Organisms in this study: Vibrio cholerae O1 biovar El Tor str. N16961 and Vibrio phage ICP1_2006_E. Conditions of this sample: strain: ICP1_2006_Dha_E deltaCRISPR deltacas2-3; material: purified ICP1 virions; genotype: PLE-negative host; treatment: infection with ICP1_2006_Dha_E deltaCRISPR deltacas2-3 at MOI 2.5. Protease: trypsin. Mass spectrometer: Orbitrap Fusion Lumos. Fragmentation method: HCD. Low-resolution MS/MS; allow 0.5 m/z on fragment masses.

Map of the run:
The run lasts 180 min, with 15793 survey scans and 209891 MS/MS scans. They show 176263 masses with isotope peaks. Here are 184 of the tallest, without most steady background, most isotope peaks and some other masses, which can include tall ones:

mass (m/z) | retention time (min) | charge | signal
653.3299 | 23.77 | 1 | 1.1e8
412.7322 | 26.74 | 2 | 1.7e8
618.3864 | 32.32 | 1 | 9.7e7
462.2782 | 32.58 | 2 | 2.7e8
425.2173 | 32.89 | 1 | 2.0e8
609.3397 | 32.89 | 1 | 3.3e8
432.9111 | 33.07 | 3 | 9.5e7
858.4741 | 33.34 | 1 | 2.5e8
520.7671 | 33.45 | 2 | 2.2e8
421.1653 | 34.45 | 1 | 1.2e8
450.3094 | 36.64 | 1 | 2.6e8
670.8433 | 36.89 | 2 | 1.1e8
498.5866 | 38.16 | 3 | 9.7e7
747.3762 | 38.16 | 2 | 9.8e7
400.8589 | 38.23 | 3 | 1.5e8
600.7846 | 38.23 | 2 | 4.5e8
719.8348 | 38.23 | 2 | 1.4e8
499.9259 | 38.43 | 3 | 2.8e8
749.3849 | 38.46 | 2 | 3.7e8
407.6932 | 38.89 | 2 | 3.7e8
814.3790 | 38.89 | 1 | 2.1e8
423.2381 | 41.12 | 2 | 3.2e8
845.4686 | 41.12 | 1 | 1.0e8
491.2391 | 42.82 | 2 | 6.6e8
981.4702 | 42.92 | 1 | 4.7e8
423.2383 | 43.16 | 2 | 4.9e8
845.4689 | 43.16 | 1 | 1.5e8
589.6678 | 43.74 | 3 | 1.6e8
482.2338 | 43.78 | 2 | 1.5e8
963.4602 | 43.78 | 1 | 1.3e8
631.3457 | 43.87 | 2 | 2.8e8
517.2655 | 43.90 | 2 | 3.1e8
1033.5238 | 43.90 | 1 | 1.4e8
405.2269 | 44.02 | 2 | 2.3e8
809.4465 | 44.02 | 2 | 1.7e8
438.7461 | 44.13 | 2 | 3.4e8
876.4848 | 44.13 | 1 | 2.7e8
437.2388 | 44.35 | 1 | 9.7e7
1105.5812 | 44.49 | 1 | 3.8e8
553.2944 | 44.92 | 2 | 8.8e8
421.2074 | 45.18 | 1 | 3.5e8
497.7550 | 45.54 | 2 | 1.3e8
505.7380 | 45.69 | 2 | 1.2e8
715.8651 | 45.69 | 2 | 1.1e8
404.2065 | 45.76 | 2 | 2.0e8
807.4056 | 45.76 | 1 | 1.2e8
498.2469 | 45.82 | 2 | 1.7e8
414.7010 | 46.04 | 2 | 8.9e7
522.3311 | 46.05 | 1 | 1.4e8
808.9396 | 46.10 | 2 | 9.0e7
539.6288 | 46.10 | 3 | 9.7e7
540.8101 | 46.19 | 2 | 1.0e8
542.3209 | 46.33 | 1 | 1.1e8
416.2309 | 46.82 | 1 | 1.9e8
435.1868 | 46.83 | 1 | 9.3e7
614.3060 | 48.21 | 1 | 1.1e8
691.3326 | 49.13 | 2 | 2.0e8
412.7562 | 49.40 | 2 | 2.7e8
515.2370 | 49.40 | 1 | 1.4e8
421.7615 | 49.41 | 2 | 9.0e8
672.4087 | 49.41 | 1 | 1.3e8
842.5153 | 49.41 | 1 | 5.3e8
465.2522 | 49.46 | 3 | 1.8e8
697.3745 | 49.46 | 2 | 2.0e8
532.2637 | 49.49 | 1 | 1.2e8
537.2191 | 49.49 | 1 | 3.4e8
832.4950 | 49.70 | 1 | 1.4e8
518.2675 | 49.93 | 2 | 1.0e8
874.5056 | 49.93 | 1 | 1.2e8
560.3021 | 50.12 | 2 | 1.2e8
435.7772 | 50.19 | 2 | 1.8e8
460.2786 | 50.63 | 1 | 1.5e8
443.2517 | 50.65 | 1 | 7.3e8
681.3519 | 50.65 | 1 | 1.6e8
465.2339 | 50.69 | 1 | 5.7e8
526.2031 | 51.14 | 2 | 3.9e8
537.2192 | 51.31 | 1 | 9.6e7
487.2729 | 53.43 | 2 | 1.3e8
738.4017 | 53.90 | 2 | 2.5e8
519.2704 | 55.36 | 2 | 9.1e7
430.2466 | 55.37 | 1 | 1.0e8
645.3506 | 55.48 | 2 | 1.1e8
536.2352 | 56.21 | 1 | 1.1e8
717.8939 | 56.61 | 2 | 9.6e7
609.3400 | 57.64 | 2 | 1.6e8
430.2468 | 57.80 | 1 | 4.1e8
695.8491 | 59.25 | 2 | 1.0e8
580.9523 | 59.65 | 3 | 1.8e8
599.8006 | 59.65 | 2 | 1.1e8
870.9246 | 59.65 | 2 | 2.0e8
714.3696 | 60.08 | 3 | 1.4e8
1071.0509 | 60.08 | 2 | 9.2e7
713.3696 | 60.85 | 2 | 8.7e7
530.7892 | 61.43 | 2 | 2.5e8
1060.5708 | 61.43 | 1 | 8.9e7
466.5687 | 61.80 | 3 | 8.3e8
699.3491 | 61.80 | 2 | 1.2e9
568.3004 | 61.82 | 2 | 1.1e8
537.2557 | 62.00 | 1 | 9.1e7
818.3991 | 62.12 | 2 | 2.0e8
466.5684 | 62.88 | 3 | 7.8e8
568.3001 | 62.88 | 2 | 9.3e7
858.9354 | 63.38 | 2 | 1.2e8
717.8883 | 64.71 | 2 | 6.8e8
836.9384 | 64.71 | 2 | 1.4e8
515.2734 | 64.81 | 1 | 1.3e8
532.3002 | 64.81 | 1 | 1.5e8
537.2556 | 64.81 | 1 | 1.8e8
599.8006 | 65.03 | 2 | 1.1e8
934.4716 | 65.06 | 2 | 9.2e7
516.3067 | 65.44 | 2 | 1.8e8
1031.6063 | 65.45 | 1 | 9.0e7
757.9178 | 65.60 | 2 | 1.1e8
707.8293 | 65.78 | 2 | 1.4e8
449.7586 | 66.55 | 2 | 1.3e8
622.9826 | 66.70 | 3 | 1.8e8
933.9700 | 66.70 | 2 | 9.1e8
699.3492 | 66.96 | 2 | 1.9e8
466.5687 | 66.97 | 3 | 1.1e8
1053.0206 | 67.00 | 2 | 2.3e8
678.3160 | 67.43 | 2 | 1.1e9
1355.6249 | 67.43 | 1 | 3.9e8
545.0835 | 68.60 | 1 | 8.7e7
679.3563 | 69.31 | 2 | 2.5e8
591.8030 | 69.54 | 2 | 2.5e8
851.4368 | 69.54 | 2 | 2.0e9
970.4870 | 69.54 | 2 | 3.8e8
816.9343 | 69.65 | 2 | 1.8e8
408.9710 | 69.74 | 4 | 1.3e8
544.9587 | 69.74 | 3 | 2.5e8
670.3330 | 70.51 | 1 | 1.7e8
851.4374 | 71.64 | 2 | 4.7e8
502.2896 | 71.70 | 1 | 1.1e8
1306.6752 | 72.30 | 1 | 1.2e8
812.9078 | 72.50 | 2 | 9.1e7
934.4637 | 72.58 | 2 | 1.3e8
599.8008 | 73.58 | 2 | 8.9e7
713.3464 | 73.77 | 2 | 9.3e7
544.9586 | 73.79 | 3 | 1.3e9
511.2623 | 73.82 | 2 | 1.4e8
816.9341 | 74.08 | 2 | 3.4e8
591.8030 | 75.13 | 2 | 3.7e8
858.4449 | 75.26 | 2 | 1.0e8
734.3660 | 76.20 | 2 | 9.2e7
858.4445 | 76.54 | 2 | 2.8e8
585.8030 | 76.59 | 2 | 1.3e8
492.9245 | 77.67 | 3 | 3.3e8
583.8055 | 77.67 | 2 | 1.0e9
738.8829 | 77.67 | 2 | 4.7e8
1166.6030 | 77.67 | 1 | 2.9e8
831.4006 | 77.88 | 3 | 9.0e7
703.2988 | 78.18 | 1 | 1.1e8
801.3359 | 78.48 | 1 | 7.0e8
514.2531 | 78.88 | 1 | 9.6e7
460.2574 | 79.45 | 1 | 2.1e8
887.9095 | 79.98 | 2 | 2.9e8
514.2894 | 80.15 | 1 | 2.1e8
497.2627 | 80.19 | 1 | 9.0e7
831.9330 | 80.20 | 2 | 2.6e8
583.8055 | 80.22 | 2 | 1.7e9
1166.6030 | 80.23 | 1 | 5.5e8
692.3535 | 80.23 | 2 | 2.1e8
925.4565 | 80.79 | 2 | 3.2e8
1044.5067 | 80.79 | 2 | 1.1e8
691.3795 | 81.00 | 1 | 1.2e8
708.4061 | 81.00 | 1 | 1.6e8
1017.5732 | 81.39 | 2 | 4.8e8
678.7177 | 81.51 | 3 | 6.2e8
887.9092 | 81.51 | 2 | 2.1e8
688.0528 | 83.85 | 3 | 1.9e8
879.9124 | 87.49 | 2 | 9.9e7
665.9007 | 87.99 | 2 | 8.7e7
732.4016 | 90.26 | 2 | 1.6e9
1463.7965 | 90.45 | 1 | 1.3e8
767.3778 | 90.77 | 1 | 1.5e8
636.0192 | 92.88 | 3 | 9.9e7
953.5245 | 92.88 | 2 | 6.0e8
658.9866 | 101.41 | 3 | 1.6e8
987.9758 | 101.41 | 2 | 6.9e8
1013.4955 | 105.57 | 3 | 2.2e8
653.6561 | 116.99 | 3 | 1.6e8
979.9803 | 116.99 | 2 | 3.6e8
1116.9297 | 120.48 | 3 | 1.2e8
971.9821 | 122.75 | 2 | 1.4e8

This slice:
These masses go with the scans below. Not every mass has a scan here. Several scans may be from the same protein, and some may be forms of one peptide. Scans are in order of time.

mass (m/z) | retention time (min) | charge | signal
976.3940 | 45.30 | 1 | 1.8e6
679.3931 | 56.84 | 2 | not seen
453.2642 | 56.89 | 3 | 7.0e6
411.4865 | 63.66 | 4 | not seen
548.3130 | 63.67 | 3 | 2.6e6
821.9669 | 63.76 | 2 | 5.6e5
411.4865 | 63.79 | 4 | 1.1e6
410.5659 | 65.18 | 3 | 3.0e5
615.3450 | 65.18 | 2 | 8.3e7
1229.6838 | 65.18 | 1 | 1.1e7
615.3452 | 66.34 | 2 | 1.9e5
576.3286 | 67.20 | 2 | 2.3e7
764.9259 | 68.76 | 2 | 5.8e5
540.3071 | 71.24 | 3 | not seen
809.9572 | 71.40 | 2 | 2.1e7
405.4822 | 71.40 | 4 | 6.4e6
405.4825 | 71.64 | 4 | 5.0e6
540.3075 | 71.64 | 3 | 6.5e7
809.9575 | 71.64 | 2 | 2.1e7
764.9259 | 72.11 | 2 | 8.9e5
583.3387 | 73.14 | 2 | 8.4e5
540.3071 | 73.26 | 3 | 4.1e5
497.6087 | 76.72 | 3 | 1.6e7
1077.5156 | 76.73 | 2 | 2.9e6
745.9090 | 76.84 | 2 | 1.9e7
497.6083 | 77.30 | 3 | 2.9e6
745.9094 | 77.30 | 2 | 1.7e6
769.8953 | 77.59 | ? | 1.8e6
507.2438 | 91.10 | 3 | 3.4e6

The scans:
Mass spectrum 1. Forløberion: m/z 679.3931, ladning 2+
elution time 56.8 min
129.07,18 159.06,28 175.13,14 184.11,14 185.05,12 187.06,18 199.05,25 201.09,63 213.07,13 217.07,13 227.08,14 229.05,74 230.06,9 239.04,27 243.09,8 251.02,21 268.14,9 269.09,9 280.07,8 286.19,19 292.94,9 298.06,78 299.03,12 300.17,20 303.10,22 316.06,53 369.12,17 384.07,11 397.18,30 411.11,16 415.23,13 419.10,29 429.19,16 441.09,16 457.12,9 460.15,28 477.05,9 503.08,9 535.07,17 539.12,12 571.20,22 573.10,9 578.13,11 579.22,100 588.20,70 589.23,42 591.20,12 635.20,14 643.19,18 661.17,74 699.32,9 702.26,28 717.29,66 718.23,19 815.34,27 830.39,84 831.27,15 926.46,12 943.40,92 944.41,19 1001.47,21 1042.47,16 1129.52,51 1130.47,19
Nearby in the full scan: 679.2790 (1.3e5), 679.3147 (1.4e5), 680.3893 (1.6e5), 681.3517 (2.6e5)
Fragment ions: y2 +RK (303.10), y5 +GVE (588.20), y6 +E (717.29), y7 +I (830.39), y8 +L (943.40), y9 +V (1042.47), y10 +S (1129.52), b2 +VE (229.05), b3 +S (316.06), b9 (926.46), y1-H2O (129.07), y5-NH3 (571.20), y6-H2O (699.32), b3-H2O (298.06), b4-H2O (397.18), a2 (201.09), b4 or y3-NH3 (415.23), y6 13C (718.23), y7 13C (831.27), y8 13C (944.41), y10 13C (1130.47)
Leading candidate: VESVLIEGVERK - very high, 99%

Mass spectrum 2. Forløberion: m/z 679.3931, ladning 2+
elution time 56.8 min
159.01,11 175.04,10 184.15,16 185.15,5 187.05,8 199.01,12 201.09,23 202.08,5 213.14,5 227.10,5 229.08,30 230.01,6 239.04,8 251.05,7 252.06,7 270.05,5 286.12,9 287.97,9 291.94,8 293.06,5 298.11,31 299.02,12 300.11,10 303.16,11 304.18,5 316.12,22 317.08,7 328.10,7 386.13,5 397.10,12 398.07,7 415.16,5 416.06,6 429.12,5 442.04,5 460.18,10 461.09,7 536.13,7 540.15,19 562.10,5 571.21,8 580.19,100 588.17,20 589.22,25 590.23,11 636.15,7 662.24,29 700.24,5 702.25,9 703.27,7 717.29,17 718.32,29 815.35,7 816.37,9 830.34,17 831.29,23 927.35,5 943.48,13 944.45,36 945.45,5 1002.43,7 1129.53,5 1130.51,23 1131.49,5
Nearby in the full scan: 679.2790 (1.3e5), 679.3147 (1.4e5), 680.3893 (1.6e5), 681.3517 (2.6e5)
Same precursor as scan 1 and at about the same time. Shared peaks include that scan's b2, b3, y2, y5, y6, y7, y8 and y10.
Fragment ions: y2 +RK (303.16), y5 +GVE (588.17), y6 +E (717.29), y7 +I (830.34), y8 +L (943.48), y10 +SV (1129.53), b2 +VE (229.08), b3 +S (316.12), y2-NH3 (286.12), y5-NH3 (571.21), y6-NH3 (700.24), b3-H2O (298.11), b4-H2O (397.10), a2 (201.09), a3 (287.97)
Leading candidate: VESVLIEGVERK - very high, 99%

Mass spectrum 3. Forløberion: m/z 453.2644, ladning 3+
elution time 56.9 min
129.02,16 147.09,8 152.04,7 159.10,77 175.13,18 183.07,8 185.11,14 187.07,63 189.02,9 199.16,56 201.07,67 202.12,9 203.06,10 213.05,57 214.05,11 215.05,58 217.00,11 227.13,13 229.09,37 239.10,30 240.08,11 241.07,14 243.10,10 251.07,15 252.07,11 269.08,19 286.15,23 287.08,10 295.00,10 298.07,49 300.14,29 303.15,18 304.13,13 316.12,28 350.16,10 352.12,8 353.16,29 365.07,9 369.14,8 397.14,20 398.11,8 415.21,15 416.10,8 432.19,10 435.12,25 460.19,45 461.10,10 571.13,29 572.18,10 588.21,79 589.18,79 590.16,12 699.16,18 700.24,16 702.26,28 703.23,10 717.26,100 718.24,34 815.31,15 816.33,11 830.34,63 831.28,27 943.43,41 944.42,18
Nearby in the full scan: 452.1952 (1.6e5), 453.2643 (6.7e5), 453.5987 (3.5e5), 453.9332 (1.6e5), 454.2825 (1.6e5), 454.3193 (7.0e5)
The same neutral mass as scan 1, at another charge and at about the same time. Shared peaks include that scan's b2, b3, y2, y5, y6, y7 and y8.
Fragment ions: y1 +K (147.09), y2 +R (303.15), y2++ (152.04), y3 +E (432.19), y5 +GV (588.21), y6 +E (717.26), y7 +I (830.34), y8 +L (943.43), b2 +VE (229.09), b3 +S (316.12), y1-H2O (129.02), b3-H2O (298.07), b4-H2O (397.14), a2 (201.07), y6 13C (718.24), y7 13C (831.28), y8 13C (944.42)
Leading candidate: VESVLIEGVERK - very high, 99%

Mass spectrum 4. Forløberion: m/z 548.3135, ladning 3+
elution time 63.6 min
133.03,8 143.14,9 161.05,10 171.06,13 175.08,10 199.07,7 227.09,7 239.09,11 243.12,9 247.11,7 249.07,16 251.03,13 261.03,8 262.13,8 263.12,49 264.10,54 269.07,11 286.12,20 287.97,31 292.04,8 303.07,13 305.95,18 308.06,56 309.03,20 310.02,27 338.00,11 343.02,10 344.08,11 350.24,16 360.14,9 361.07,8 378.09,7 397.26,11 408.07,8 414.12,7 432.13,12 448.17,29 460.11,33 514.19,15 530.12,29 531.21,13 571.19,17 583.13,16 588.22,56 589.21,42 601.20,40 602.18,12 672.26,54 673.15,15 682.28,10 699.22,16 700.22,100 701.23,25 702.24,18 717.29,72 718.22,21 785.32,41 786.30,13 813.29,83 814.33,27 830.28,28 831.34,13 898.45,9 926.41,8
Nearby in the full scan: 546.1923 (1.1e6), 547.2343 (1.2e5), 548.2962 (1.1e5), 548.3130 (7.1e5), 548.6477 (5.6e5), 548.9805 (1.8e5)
Relative to scan 1, this peptide measures about 285.15 Da heavier. Shared peaks include scan 1's y2, y5, y6 and y7. Moved by the same mass: that scan's b2 to 514.19 (b4 here), b3 to 601.20 (b5 here).
Fragment ions: y2 +RK (303.07), y3 +E (432.13), y4 +V (531.21), y5 +G (588.22), y6 +E (717.29), y7 +I (830.28), b4 (514.19), b5 +S (601.20), b6 +V (700.22), b7 +L (813.29), b8 +I (926.41), y3-H2O (414.12), y5-NH3 (571.19), b5-H2O (583.13), b6-H2O (682.28), a6 (672.26), b2 or y2-NH3 (286.12), b5 13C (602.18), b6 13C (701.23), y6 13C (718.22), b7 13C (814.33), y7 13C (831.34)
Leading candidate: ERVESVLIEGVERK - very high, 99%

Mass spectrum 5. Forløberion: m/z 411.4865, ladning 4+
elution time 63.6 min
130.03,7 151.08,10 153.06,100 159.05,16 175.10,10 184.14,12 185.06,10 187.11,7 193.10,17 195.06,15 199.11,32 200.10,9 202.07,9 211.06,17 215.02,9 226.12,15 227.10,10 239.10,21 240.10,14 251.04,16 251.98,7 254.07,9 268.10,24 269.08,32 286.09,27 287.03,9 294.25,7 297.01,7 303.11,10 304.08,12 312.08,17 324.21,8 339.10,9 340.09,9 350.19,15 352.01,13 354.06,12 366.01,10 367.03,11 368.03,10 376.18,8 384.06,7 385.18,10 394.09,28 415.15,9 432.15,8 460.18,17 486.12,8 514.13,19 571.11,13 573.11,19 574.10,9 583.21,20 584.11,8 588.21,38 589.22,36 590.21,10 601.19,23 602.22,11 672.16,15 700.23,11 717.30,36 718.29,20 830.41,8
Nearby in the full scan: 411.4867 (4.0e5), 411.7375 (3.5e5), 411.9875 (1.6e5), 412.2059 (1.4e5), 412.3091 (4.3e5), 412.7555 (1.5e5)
Same neutral mass as scan 4, in a different charge state and at about the same time. Recurring here: scan 4's b4, b5, b6, y2, y3, y5, y6 and y7.
Fragment ions: y2 +RK (303.11), y3 +E (432.15), y5 +GV (588.21), y6 +E (717.30), y7 +I (830.41), b2 +ER (286.09), b3 +V (385.18), b3++ (193.10), b4 +E (514.13), b5 +S (601.19), b6 +V (700.23), y1-NH3 (130.03), y3-NH3 (415.15), b2-H2O (268.10), b2-NH3 (269.08), b5-H2O (583.21), b5-H2O 13C (584.11), b5 13C (602.22), y6 13C (718.29)
Leading candidate: ERVESVLIEGVERK - very high, 99%

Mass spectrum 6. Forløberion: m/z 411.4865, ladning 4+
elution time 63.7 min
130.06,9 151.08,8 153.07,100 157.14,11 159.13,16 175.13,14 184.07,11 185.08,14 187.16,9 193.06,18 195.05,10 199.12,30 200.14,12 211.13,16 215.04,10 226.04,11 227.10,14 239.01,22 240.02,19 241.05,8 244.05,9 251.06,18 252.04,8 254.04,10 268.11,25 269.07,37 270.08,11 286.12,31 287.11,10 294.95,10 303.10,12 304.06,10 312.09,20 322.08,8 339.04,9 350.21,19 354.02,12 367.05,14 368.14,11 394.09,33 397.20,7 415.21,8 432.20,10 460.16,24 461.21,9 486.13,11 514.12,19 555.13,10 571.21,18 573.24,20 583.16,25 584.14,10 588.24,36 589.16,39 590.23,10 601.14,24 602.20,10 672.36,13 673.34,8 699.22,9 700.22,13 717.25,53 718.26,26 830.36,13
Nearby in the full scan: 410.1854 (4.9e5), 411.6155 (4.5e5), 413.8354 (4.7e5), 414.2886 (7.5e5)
The same precursor as scan 5 and at about the same time. Recurring here: scan 5's b4, b5, b6, y2, y3, y5, y6 and y7.
Fragment ions: y2 +RK (303.10), y3 +E (432.20), y5 +GV (588.24), y6 +E (717.25), y7 +I (830.36), b2 +ER (286.12), b3++ +V (193.06), b4 +E (514.12), b5 +S (601.14), b6 +V (700.22), y3-NH3 (415.21), y5-NH3 (571.21), b2-NH3 (269.07), b3-H2O (367.05), b5-H2O (583.16), a4 (486.13), b5 13C (602.20), y6 13C (718.26)
Leading candidate: ERVESVLIEGVERK - very high, 99%

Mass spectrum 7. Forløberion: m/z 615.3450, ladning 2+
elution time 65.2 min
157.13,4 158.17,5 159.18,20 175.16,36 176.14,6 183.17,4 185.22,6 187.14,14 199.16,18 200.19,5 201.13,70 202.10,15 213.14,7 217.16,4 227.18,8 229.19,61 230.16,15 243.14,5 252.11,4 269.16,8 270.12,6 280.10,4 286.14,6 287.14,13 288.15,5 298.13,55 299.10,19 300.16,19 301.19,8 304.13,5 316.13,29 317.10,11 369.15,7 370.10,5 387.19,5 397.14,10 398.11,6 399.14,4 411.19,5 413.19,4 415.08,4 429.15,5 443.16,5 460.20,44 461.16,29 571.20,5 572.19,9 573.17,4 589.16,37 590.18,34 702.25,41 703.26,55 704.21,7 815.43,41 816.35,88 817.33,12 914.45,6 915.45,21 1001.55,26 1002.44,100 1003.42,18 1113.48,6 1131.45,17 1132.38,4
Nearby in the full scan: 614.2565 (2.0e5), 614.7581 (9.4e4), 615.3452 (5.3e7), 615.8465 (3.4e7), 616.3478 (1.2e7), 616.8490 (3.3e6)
Against scan 3, this peptide measures about 128.10 Da lighter. Recurring here: that scan's b2 and b3. Shifted by that mass: that scan's y2 to 175.16 (y1 here), y3 to 304.13 (y2 here), y5 to 460.20 (y4 here), y6 to 589.16 (y5 here), y7 to 702.25 (y6 here).
Fragment ions: y1 +R (175.16), y2 +E (304.13), y4 +GV (460.20), y5 +E (589.16), y6 +I (702.25), y7 +L (815.43), y8 +V (914.45), y9 +S (1001.55), b2 +VE (229.19), b3 +S (316.13), b4 +V (415.08), y1-H2O (157.13), y1-NH3 (158.17), y2-NH3 (287.14), y4-NH3 (443.16), y5-H2O (571.20), y5-NH3 (572.19), y10-NH3 (1113.48), b3-H2O (298.13), b4-H2O (397.14), a2 (201.13), a4 (387.19), y5-NH3 13C (573.17)
Leading candidate: VESVLIEGVER - very high, 99%

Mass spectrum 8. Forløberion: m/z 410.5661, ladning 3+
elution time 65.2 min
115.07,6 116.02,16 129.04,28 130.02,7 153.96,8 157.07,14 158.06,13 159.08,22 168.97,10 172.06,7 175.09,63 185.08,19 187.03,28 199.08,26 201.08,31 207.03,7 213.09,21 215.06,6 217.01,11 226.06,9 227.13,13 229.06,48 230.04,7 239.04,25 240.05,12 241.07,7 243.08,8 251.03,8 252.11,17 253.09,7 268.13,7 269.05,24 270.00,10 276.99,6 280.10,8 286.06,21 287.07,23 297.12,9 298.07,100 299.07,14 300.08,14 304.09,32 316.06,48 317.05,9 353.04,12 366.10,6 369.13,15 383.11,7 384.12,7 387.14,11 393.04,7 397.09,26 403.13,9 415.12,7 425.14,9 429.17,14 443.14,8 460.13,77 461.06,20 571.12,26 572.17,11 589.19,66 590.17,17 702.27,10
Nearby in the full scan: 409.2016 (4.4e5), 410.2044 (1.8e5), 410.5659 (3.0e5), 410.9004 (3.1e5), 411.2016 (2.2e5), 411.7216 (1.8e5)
The same neutral mass as scan 7, at another charge and at about the same time. The peaks in common include scan 7's b2, b3, b4, y1, y2, y4, y5 and y6.
Fragment ions: y1 +R (175.09), y2 +E (304.09), y3 +V (403.13), y4 +G (460.13), y5 +E (589.19), y6 +I (702.27), b2 +VE (229.06), b3 +S (316.06), b4 +V (415.12), y1-H2O (157.07), y2-NH3 (287.07), y4-NH3 (443.14), b3-H2O (298.07), a2 (201.08), a4 (387.14), y2-H2O or y5-H2O++ (286.06), y4 13C (461.06), y5 13C (590.17)
Leading candidate: VESVLIEGVER - very high, 99%

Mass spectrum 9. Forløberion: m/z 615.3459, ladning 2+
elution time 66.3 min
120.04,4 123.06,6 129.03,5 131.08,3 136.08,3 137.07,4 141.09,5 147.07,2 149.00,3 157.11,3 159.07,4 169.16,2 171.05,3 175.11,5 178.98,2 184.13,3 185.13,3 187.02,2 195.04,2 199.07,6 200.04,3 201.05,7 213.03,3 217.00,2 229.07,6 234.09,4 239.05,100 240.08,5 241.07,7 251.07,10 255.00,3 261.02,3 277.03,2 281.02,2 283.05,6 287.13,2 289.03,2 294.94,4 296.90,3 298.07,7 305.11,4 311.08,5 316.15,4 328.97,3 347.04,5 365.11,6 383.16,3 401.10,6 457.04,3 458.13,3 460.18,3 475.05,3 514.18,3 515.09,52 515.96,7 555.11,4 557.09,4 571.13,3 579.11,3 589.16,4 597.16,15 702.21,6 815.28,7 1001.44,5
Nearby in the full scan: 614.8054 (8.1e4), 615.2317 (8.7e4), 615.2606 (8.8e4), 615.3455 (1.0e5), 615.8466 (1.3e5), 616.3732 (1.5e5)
Same neutral mass as scan 8, at another charge. Recurring here: scan 8's b2, b3, y1, y4, y5 and y6.
Fragment ions: y1 +R (175.11), y4 +GVE (460.18), y5 +E (589.16), y6 +I (702.21), y7 +L (815.28), y9 +SV (1001.44), b2 +VE (229.07), b3 +S (316.15), y5-H2O (571.13), b3-H2O (298.07), a2 (201.05)
Leading candidate: VESVLIEGVER - high, 90%

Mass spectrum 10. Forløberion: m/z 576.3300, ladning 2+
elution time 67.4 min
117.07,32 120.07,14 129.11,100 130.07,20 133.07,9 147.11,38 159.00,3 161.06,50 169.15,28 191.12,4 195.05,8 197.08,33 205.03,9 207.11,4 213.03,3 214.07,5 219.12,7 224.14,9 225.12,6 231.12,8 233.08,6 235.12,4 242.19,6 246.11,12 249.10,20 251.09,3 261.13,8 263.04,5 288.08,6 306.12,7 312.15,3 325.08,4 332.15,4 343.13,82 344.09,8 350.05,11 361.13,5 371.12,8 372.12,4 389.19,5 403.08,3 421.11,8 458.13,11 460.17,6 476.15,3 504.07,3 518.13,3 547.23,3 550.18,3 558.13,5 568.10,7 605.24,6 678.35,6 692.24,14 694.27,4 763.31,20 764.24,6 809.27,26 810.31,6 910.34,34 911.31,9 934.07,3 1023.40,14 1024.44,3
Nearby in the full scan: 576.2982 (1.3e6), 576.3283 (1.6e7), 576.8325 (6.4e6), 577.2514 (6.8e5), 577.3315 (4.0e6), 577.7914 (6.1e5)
Fragment ions: y1 +K (147.11), y2 +V (246.11), y3 +P (343.13), y4 +D (458.13), y5 +F (605.24), y6 +S (692.24), y7 +A (763.31), y8 +F (910.34), y9 +L (1023.40), b2 +KL (242.19), b3 +F (389.19), b4 +A (460.17), b5 +S (547.23), b6 +F (694.27), b7 +D (809.27), y1-H2O (129.11), y3-H2O (325.08), b2-H2O (224.14), b3-H2O (371.12), a2 (214.07), a3 (361.13), imm(F) (120.07), y7 13C (764.24), b7 13C (810.31), y8 13C (911.31), y9 13C (1024.44)
Leading candidate: KLFASFDPVK - very high, 99%

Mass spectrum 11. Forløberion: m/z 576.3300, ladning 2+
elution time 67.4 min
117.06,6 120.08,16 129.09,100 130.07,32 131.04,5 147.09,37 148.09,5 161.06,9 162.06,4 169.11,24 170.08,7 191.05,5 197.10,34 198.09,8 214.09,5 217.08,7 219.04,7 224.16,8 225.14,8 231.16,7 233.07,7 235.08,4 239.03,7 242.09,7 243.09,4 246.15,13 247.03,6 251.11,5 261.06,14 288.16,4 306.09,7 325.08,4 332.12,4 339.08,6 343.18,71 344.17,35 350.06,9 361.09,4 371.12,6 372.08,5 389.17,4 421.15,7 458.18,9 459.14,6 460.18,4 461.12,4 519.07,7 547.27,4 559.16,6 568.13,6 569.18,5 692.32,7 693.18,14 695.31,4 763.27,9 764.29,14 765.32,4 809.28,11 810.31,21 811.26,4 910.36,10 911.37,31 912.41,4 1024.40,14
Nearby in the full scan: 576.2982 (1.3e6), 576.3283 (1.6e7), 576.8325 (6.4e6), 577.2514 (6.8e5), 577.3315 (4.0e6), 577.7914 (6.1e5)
Same precursor as scan 10 and at about the same time. Shared peaks include that scan's b7, y1, y2, y3, y4, y6, y7 and y8.
Fragment ions: y1 +K (147.09), y2 +V (246.15), y3 +P (343.18), y4 +D (458.18), y6 +SF (692.32), y7 +A (763.27), y8 +F (910.36), b2 +KL (242.09), b3 +F (389.17), b4 +A (460.18), b5 +S (547.27), b7 +FD (809.28), y1-H2O (129.09), y3-H2O (325.08), b2-H2O (224.16), b3-H2O (371.12), a2 (214.09), a3 (361.09), imm(F) (120.08)
Leading candidate: KLFASFDPVK - very high, 99%

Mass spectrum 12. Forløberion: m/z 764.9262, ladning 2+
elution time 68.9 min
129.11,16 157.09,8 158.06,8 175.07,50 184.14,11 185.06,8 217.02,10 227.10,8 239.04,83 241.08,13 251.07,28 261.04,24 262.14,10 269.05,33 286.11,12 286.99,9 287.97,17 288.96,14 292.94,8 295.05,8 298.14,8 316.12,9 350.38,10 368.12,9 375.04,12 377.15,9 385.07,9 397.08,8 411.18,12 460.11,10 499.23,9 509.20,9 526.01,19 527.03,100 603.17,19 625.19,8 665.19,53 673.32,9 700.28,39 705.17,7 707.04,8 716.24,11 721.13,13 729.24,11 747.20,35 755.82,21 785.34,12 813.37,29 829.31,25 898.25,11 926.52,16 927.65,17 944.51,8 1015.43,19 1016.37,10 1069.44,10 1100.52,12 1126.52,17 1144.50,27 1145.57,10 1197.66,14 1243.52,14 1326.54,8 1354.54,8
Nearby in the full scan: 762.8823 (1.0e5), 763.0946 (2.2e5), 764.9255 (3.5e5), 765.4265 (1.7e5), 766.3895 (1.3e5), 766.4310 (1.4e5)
Relative to scan 5, the neutral mass is about 114.08 Da lighter. The peaks in common include scan 5's b2, b3 and b6. Shifted by that mass: that scan's y6 to 603.17 (y5 here), y7 to 716.24 (y6 here).
Fragment ions: y1 +R (175.07), y4 +GVE (460.11), y5 +E(+14.02) (603.17), y6 +I (716.24), y7 +L (829.31), y9 +SV (1015.43), y10 +E (1144.50), y11 +V (1243.52), b2 +ER (286.11), b3 +V (385.07), b6 +ESV (700.28), b7 +L (813.37), b8 +I (926.52), b9 +E(+14.02) (1069.44), b10 +G (1126.52), b12 +VE (1354.54), y1-H2O (157.09), b2-NH3 (269.05), b3-NH3 (368.12), a7 (785.34), a12 (1326.54), precursor-H2O++ (755.82), y9 13C (1016.37), y10 13C (1145.57)
Leading candidate: ERVESVLIE(+14.02)GVER - high, 90%

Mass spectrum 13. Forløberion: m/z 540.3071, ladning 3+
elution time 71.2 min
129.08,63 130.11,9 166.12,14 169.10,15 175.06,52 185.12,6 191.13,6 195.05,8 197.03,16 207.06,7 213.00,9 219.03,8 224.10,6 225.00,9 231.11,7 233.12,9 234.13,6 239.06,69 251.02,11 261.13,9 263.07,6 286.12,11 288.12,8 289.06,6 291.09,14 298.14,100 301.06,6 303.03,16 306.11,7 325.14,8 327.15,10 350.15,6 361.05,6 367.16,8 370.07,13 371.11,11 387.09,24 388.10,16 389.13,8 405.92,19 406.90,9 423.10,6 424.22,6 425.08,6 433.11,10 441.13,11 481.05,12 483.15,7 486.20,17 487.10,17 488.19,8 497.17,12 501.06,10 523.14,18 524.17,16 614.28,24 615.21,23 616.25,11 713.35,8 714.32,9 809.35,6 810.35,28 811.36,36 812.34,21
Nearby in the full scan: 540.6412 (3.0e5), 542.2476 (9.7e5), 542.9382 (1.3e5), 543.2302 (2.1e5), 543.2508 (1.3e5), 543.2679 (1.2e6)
Compared with scan 10, the neutral mass is about 467.25 Da heavier. Shared peaks include that scan's b7. Shifted by that mass: scan 10's y1 to 614.28 (y5 here), y2 to 713.35 (y6 here), y3 to 810.35 (y7 here).
Fragment ions: y1 +R (175.06), y3 +PD (387.09), y4 +V (486.20), y5 +K (614.28), y6 +V (713.35), y7 +P (810.35), y7++ (405.92), b3++ +KLF (195.05), b7 (809.35), y3-NH3 (370.07), b2-H2O (224.10)
Leading candidate: KLFASFDPVKVPDR - very high, 99%

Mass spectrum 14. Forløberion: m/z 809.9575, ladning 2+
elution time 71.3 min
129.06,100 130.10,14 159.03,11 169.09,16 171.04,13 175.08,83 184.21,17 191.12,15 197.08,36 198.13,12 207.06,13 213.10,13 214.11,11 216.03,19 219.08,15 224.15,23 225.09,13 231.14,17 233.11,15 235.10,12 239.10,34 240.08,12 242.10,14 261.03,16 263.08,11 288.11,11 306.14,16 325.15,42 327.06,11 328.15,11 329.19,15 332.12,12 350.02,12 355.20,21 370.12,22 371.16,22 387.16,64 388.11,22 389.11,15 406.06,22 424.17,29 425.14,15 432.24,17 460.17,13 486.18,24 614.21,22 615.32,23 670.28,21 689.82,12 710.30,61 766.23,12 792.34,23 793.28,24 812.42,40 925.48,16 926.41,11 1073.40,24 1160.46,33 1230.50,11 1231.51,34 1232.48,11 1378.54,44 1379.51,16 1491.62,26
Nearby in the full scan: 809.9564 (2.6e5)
Same neutral mass as scan 13, in a different charge state and at about the same time. The peaks in common include scan 13's y1, y3, y4 and y5.
Fragment ions: y1 +R (175.08), y3 +PD (387.16), y4 +V (486.18), y5 +K (614.21), y8 +DPV (925.48), y11 +ASF (1230.50), b2 +KL (242.10), b4 +FA (460.17), y3-NH3 (370.12), b2-H2O (224.15), b3-H2O (371.16), a4 (432.24), b7-NH3 or y7-H2O (792.34), y3 13C (388.11), y8 13C (926.41)
Leading candidate: KLFASFDPVKVPDR - very high, 99%

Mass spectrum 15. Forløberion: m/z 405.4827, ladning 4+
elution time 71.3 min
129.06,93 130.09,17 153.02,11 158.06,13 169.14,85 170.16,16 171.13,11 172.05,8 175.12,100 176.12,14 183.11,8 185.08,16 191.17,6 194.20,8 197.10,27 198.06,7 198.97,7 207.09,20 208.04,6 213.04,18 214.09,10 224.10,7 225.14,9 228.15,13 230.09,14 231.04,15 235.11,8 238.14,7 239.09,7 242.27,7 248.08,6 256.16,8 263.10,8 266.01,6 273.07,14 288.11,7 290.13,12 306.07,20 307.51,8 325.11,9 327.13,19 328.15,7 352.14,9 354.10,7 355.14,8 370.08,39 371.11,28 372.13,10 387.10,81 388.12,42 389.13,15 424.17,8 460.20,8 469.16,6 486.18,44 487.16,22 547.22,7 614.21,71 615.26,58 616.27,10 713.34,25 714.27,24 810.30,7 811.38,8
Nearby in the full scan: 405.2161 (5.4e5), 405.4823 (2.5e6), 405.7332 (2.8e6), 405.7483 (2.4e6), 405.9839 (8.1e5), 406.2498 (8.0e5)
Same neutral mass as scan 14, in a different charge state and at about the same time. Shared peaks include scan 14's b4, y1, y3, y4 and y5.
Fragment ions: y1 +R (175.12), y2 +D (290.13), y3 +P (387.10), y3++ (194.20), y4 +V (486.18), y5 +K (614.21), y6 +V (713.34), y7 +P (810.30), b4 (460.20), b5 +S (547.22), y1-NH3 (158.06), y2-NH3 (273.07), y3-NH3 (370.08), y4-NH3 (469.16), b2-H2O (224.10)
Leading candidate: KLFASFDPVKVPDR - very high, 99%

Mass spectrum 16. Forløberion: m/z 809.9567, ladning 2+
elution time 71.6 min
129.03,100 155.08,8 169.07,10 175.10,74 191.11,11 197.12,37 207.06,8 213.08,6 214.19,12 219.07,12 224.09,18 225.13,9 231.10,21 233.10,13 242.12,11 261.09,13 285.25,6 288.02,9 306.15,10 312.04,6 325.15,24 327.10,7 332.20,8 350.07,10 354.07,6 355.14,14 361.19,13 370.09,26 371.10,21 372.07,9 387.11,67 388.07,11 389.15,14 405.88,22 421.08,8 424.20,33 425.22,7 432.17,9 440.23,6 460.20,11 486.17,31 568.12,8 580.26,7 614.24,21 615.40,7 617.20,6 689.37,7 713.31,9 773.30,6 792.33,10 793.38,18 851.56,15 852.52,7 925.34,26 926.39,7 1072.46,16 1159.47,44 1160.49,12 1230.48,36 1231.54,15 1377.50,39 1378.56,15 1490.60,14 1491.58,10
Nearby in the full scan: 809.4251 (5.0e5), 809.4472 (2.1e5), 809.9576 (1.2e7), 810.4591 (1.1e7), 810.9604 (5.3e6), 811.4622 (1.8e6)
Same neutral mass as scan 13, in a different charge state and at about the same time. The peaks in common include scan 13's y1, y3, y4, y5, y6 and y7++.
Fragment ions: y1 +R (175.10), y3 +PD (387.11), y4 +V (486.17), y5 +K (614.24), y6 +V (713.31), y7++ +P (405.88), y8 +D (925.34), y9 +F (1072.46), y10 +S (1159.47), y10++ (580.26), y11 +A (1230.48), y12 +F (1377.50), y12++ (689.37), y13 +L (1490.60), b2 +KL (242.12), b3 +F (389.15), b4 +A (460.20), y3-NH3 (370.09), y7-NH3 (793.38), b2-H2O (224.09), a2 (214.19), a3 (361.19), a4 (432.17), b7-NH3 or y7-H2O (792.33), y3 13C (388.07), y5 13C (615.40), y8 13C (926.39), y10 13C (1160.49), y11 13C (1231.54), y12 13C (1378.56), y13 13C (1491.58)
Leading candidate: KLFASFDPVKVPDR - very high, 99%

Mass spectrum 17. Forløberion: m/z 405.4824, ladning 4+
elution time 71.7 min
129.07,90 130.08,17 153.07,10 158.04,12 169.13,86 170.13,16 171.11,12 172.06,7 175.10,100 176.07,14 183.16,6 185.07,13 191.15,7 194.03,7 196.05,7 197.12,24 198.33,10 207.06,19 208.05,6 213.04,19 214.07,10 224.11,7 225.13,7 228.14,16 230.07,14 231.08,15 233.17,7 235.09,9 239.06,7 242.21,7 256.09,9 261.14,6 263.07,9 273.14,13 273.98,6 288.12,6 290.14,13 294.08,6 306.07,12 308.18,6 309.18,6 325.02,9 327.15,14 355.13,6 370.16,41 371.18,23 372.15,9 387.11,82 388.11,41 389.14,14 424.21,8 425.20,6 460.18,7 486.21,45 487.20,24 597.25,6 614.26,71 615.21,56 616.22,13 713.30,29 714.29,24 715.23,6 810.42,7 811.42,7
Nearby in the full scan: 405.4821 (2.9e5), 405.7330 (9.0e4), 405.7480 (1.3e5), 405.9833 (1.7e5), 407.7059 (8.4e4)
Same neutral mass as scan 14, at another charge and at about the same time. Shared peaks include scan 14's b2, b4, y1, y3, y4 and y5.
Fragment ions: y1 +R (175.10), y2 +D (290.14), y3 +P (387.11), y3++ (194.03), y4 +V (486.21), y5 +K (614.26), y6 +V (713.30), y7 +P (810.42), b2 +KL (242.21), b4 +FA (460.18), b4++ (231.08), y1-NH3 (158.04), y5-NH3 (597.25), b2-H2O (224.11)
Leading candidate: KLFASFDPVKVPDR - very high, 99%

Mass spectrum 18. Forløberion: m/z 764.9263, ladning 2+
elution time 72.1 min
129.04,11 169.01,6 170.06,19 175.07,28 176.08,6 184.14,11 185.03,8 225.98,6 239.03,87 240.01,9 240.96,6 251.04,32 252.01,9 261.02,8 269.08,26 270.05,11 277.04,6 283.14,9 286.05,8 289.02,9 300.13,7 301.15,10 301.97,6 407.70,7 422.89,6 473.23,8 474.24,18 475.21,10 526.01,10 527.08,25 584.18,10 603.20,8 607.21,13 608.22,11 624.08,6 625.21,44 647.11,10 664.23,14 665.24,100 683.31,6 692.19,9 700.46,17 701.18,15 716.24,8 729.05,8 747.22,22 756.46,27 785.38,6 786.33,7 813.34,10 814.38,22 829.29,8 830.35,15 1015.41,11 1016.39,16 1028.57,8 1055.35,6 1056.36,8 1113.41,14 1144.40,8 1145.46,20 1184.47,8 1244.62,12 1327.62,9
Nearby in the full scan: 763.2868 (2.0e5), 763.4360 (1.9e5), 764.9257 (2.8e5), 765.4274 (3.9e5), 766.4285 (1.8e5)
The same precursor as scan 12, but 3 min later. A modification may sit on another residue here, which would move the fragments between the two sites. The peaks in common include scan 12's b2, b7, y1, y5, y6, y7, y9 and y10.
Fragment ions: y1 +R (175.07), y4 +GVE(+14.02) (474.24), y5 +E (603.20), y6 +I (716.24), y7 +L (829.29), y9 +SV (1015.41), y10 +E (1144.40), b2 +ER (286.05), b7 (813.34), b9 +IE (1055.35), y2-H2O (300.13), y2-NH3 (301.15), b2-NH3 (269.08), b5-NH3 (584.18), b6-NH3 (683.31), a7 (785.38), b6 or y12++ (700.46)
Leading candidate: ERVESVLIEGVE(+14.02)R - high, 90%

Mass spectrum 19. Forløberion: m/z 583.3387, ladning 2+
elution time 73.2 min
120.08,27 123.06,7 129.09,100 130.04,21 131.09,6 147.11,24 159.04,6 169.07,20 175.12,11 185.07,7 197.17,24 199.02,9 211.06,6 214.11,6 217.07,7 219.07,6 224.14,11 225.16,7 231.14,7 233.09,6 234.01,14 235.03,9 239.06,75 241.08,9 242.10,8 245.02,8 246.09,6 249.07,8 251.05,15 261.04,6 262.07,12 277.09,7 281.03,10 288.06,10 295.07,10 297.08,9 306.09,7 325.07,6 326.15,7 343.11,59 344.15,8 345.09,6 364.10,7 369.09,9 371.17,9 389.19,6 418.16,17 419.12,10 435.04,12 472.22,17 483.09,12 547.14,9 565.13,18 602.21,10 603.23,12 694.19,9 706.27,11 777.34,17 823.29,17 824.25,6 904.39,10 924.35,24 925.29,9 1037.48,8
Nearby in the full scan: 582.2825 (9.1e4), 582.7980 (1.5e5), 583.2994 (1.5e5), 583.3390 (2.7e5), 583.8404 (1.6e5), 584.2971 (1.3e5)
Fragment ions: none
Leading candidate: no confident match

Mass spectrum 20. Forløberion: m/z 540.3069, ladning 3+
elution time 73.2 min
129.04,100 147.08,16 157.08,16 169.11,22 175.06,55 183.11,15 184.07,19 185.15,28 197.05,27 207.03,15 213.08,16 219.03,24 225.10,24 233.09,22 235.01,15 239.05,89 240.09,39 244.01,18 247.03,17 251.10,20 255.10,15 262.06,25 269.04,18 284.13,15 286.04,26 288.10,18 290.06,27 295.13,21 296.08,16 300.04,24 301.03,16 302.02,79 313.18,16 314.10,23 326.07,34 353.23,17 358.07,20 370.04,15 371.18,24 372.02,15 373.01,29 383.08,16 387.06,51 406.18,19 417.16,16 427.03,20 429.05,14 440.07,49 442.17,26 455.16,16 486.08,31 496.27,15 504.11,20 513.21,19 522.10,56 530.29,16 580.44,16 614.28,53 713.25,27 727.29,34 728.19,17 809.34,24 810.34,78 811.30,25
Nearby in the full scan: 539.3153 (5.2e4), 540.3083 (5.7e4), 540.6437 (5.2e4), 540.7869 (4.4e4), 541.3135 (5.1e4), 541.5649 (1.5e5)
The same neutral mass as scan 16, at another charge, but 2 min later. Shared peaks include scan 16's y1, y3, y4, y5, y6 and y10++.
Fragment ions: y1 +R (175.06), y2 +D (290.06), y3 +P (387.06), y4 +V (486.08), y5 +K (614.28), y6 +V (713.25), y7 +P (810.34), y10++ +SFD (580.44), b7 (809.34), y3-NH3 (370.04), b2-NH3 (225.10), b3-H2O (371.18), b4-H2O (442.17), y7 13C (811.30)
Leading candidate: KLFASFDPVKVPDR - very high, 99%

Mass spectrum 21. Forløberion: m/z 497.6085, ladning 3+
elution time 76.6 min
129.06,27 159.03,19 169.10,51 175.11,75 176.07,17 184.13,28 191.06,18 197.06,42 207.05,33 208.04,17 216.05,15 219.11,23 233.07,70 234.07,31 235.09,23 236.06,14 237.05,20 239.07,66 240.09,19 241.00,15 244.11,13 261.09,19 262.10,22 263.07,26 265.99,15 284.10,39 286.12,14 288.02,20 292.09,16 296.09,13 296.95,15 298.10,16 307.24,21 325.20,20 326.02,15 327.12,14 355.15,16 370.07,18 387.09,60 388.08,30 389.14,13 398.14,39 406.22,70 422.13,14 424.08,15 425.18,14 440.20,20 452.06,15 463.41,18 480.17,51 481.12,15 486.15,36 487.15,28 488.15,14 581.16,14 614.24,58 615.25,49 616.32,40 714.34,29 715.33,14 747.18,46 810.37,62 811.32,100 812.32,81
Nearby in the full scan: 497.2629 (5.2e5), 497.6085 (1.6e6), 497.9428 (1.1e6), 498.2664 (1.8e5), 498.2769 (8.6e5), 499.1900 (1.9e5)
Against scan 16, the neutral mass is about 128.10 Da lighter. Recurring here: scan 16's y1, y3, y4, y5 and y7++. Shifted by that mass: scan 16's b3 to 261.09 (b2 here).
Fragment ions: y1 +R (175.11), y3 +PD (387.09), y4 +V (486.15), y5 +K (614.24), y7 +PV (810.37), y7++ (406.22), y8++ +D (463.41), b2 +LF (261.09), y3-NH3 (370.07), a2 (233.07)
Leading candidate: LFASFDPVKVPDR - very high, 99%

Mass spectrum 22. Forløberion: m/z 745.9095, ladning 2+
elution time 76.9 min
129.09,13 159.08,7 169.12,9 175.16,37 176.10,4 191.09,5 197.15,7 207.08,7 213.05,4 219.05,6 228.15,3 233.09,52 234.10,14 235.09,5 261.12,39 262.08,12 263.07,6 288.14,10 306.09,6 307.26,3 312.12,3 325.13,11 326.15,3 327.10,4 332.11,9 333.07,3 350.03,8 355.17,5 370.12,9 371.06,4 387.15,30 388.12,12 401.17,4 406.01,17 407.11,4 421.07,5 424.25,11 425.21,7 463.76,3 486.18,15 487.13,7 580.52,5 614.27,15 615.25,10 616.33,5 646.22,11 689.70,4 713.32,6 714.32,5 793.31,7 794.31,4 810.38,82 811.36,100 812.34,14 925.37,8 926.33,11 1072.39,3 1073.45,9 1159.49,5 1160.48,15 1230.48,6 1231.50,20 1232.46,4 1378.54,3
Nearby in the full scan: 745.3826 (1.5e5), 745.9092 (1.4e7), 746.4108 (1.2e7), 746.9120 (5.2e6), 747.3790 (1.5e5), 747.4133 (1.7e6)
The same neutral mass as scan 21, at another charge and at about the same time. The peaks in common include that scan's b2, y1, y3, y4, y5, y7 and y7++.
Fragment ions: y1 +R (175.16), y3 +PD (387.15), y4 +V (486.18), y5 +K (614.27), y6 +V (713.32), y7 +P (810.38), y7++ (406.01), y8 +D (925.37), y9 +F (1072.39), y10 +S (1159.49), y11 +A (1230.48), b2 +LF (261.12), b3 +A (332.11), y3-NH3 (370.12), y7-NH3 (793.31), b4-H2O (401.17), a2 (233.09), y4 13C (487.13), y7-NH3 13C (794.31)
Leading candidate: LFASFDPVKVPDR - very high, 99%

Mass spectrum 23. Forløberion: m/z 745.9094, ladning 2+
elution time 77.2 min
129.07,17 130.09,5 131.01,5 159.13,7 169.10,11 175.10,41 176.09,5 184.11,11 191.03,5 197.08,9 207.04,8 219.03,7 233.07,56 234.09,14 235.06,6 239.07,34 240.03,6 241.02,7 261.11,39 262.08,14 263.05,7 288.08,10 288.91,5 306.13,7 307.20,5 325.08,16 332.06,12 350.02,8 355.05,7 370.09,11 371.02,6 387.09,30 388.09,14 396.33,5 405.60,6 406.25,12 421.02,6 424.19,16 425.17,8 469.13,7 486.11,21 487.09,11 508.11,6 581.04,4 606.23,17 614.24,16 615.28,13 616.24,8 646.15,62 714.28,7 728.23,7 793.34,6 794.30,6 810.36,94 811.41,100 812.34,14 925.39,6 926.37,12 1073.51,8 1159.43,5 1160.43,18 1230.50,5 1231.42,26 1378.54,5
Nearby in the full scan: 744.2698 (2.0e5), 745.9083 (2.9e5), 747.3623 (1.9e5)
The same precursor as scan 22 and at about the same time. Shared peaks include scan 22's y3, y4, y5, y7, y7++, y8, y10 and y11.
Fragment ions: y1 +R (175.10), y3 +PD (387.09), y4 +V (486.11), y5 +K (614.24), y7 +PV (810.36), y7++ (405.60), y8 +D (925.39), y10 +SF (1159.43), y11 +A (1230.50), b2 +LF (261.11), b3 +A (332.06), y3-NH3 (370.09), y4-NH3 (469.13), y7-NH3 (793.34), a2 (233.07)
Leading candidate: LFASFDPVKVPDR - very high, 99%

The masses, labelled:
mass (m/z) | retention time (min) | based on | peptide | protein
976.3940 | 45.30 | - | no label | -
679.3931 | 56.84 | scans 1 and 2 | VESVLIEGVERK | ORF84
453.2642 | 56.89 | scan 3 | VESVLIEGVERK | ORF84
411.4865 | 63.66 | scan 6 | ERVESVLIEGVERK | ORF84
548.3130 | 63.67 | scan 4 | ERVESVLIEGVERK | ORF84
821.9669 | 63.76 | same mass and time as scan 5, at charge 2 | ERVESVLIEGVERK | ORF84
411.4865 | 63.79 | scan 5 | ERVESVLIEGVERK | ORF84
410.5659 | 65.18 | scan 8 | VESVLIEGVER | ORF84
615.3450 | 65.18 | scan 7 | VESVLIEGVER | ORF84
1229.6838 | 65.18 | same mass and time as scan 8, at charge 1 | VESVLIEGVER | ORF84
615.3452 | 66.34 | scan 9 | VESVLIEGVER | ORF84
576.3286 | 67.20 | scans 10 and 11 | KLFASFDPVK | ORF84
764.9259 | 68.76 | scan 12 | ERVESVLIE(+14.02)GVER | ORF84
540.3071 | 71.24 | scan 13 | KLFASFDPVKVPDR | ORF84
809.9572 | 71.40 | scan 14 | KLFASFDPVKVPDR | ORF84
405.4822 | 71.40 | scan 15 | KLFASFDPVKVPDR | ORF84
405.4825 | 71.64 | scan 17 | KLFASFDPVKVPDR | ORF84
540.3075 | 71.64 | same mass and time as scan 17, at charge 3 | KLFASFDPVKVPDR | ORF84
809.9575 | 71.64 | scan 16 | KLFASFDPVKVPDR | ORF84
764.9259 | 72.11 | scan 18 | ERVESVLIEGVE(+14.02)R | ORF84
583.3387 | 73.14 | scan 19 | no label | -
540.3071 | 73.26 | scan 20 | KLFASFDPVKVPDR | ORF84
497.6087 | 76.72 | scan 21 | LFASFDPVKVPDR | ORF84
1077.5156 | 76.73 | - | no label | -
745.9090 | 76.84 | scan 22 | LFASFDPVKVPDR | ORF84
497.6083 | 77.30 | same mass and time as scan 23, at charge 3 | LFASFDPVKVPDR | ORF84
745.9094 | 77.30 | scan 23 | LFASFDPVKVPDR | ORF84
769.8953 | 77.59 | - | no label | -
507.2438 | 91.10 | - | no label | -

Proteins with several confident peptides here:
- Scans 1, 2, 3, 4, 5, 6, 7, 8, 9, 10, 11, 12, 13, 14, 15, 16, 17, 18, 20, 21, 22 and 23: 7 peptides of Conserved structural protein (ORF84, F1D1A6, Vibrio phage ICP1). These scans cover residues 397-423 of its 463 residues.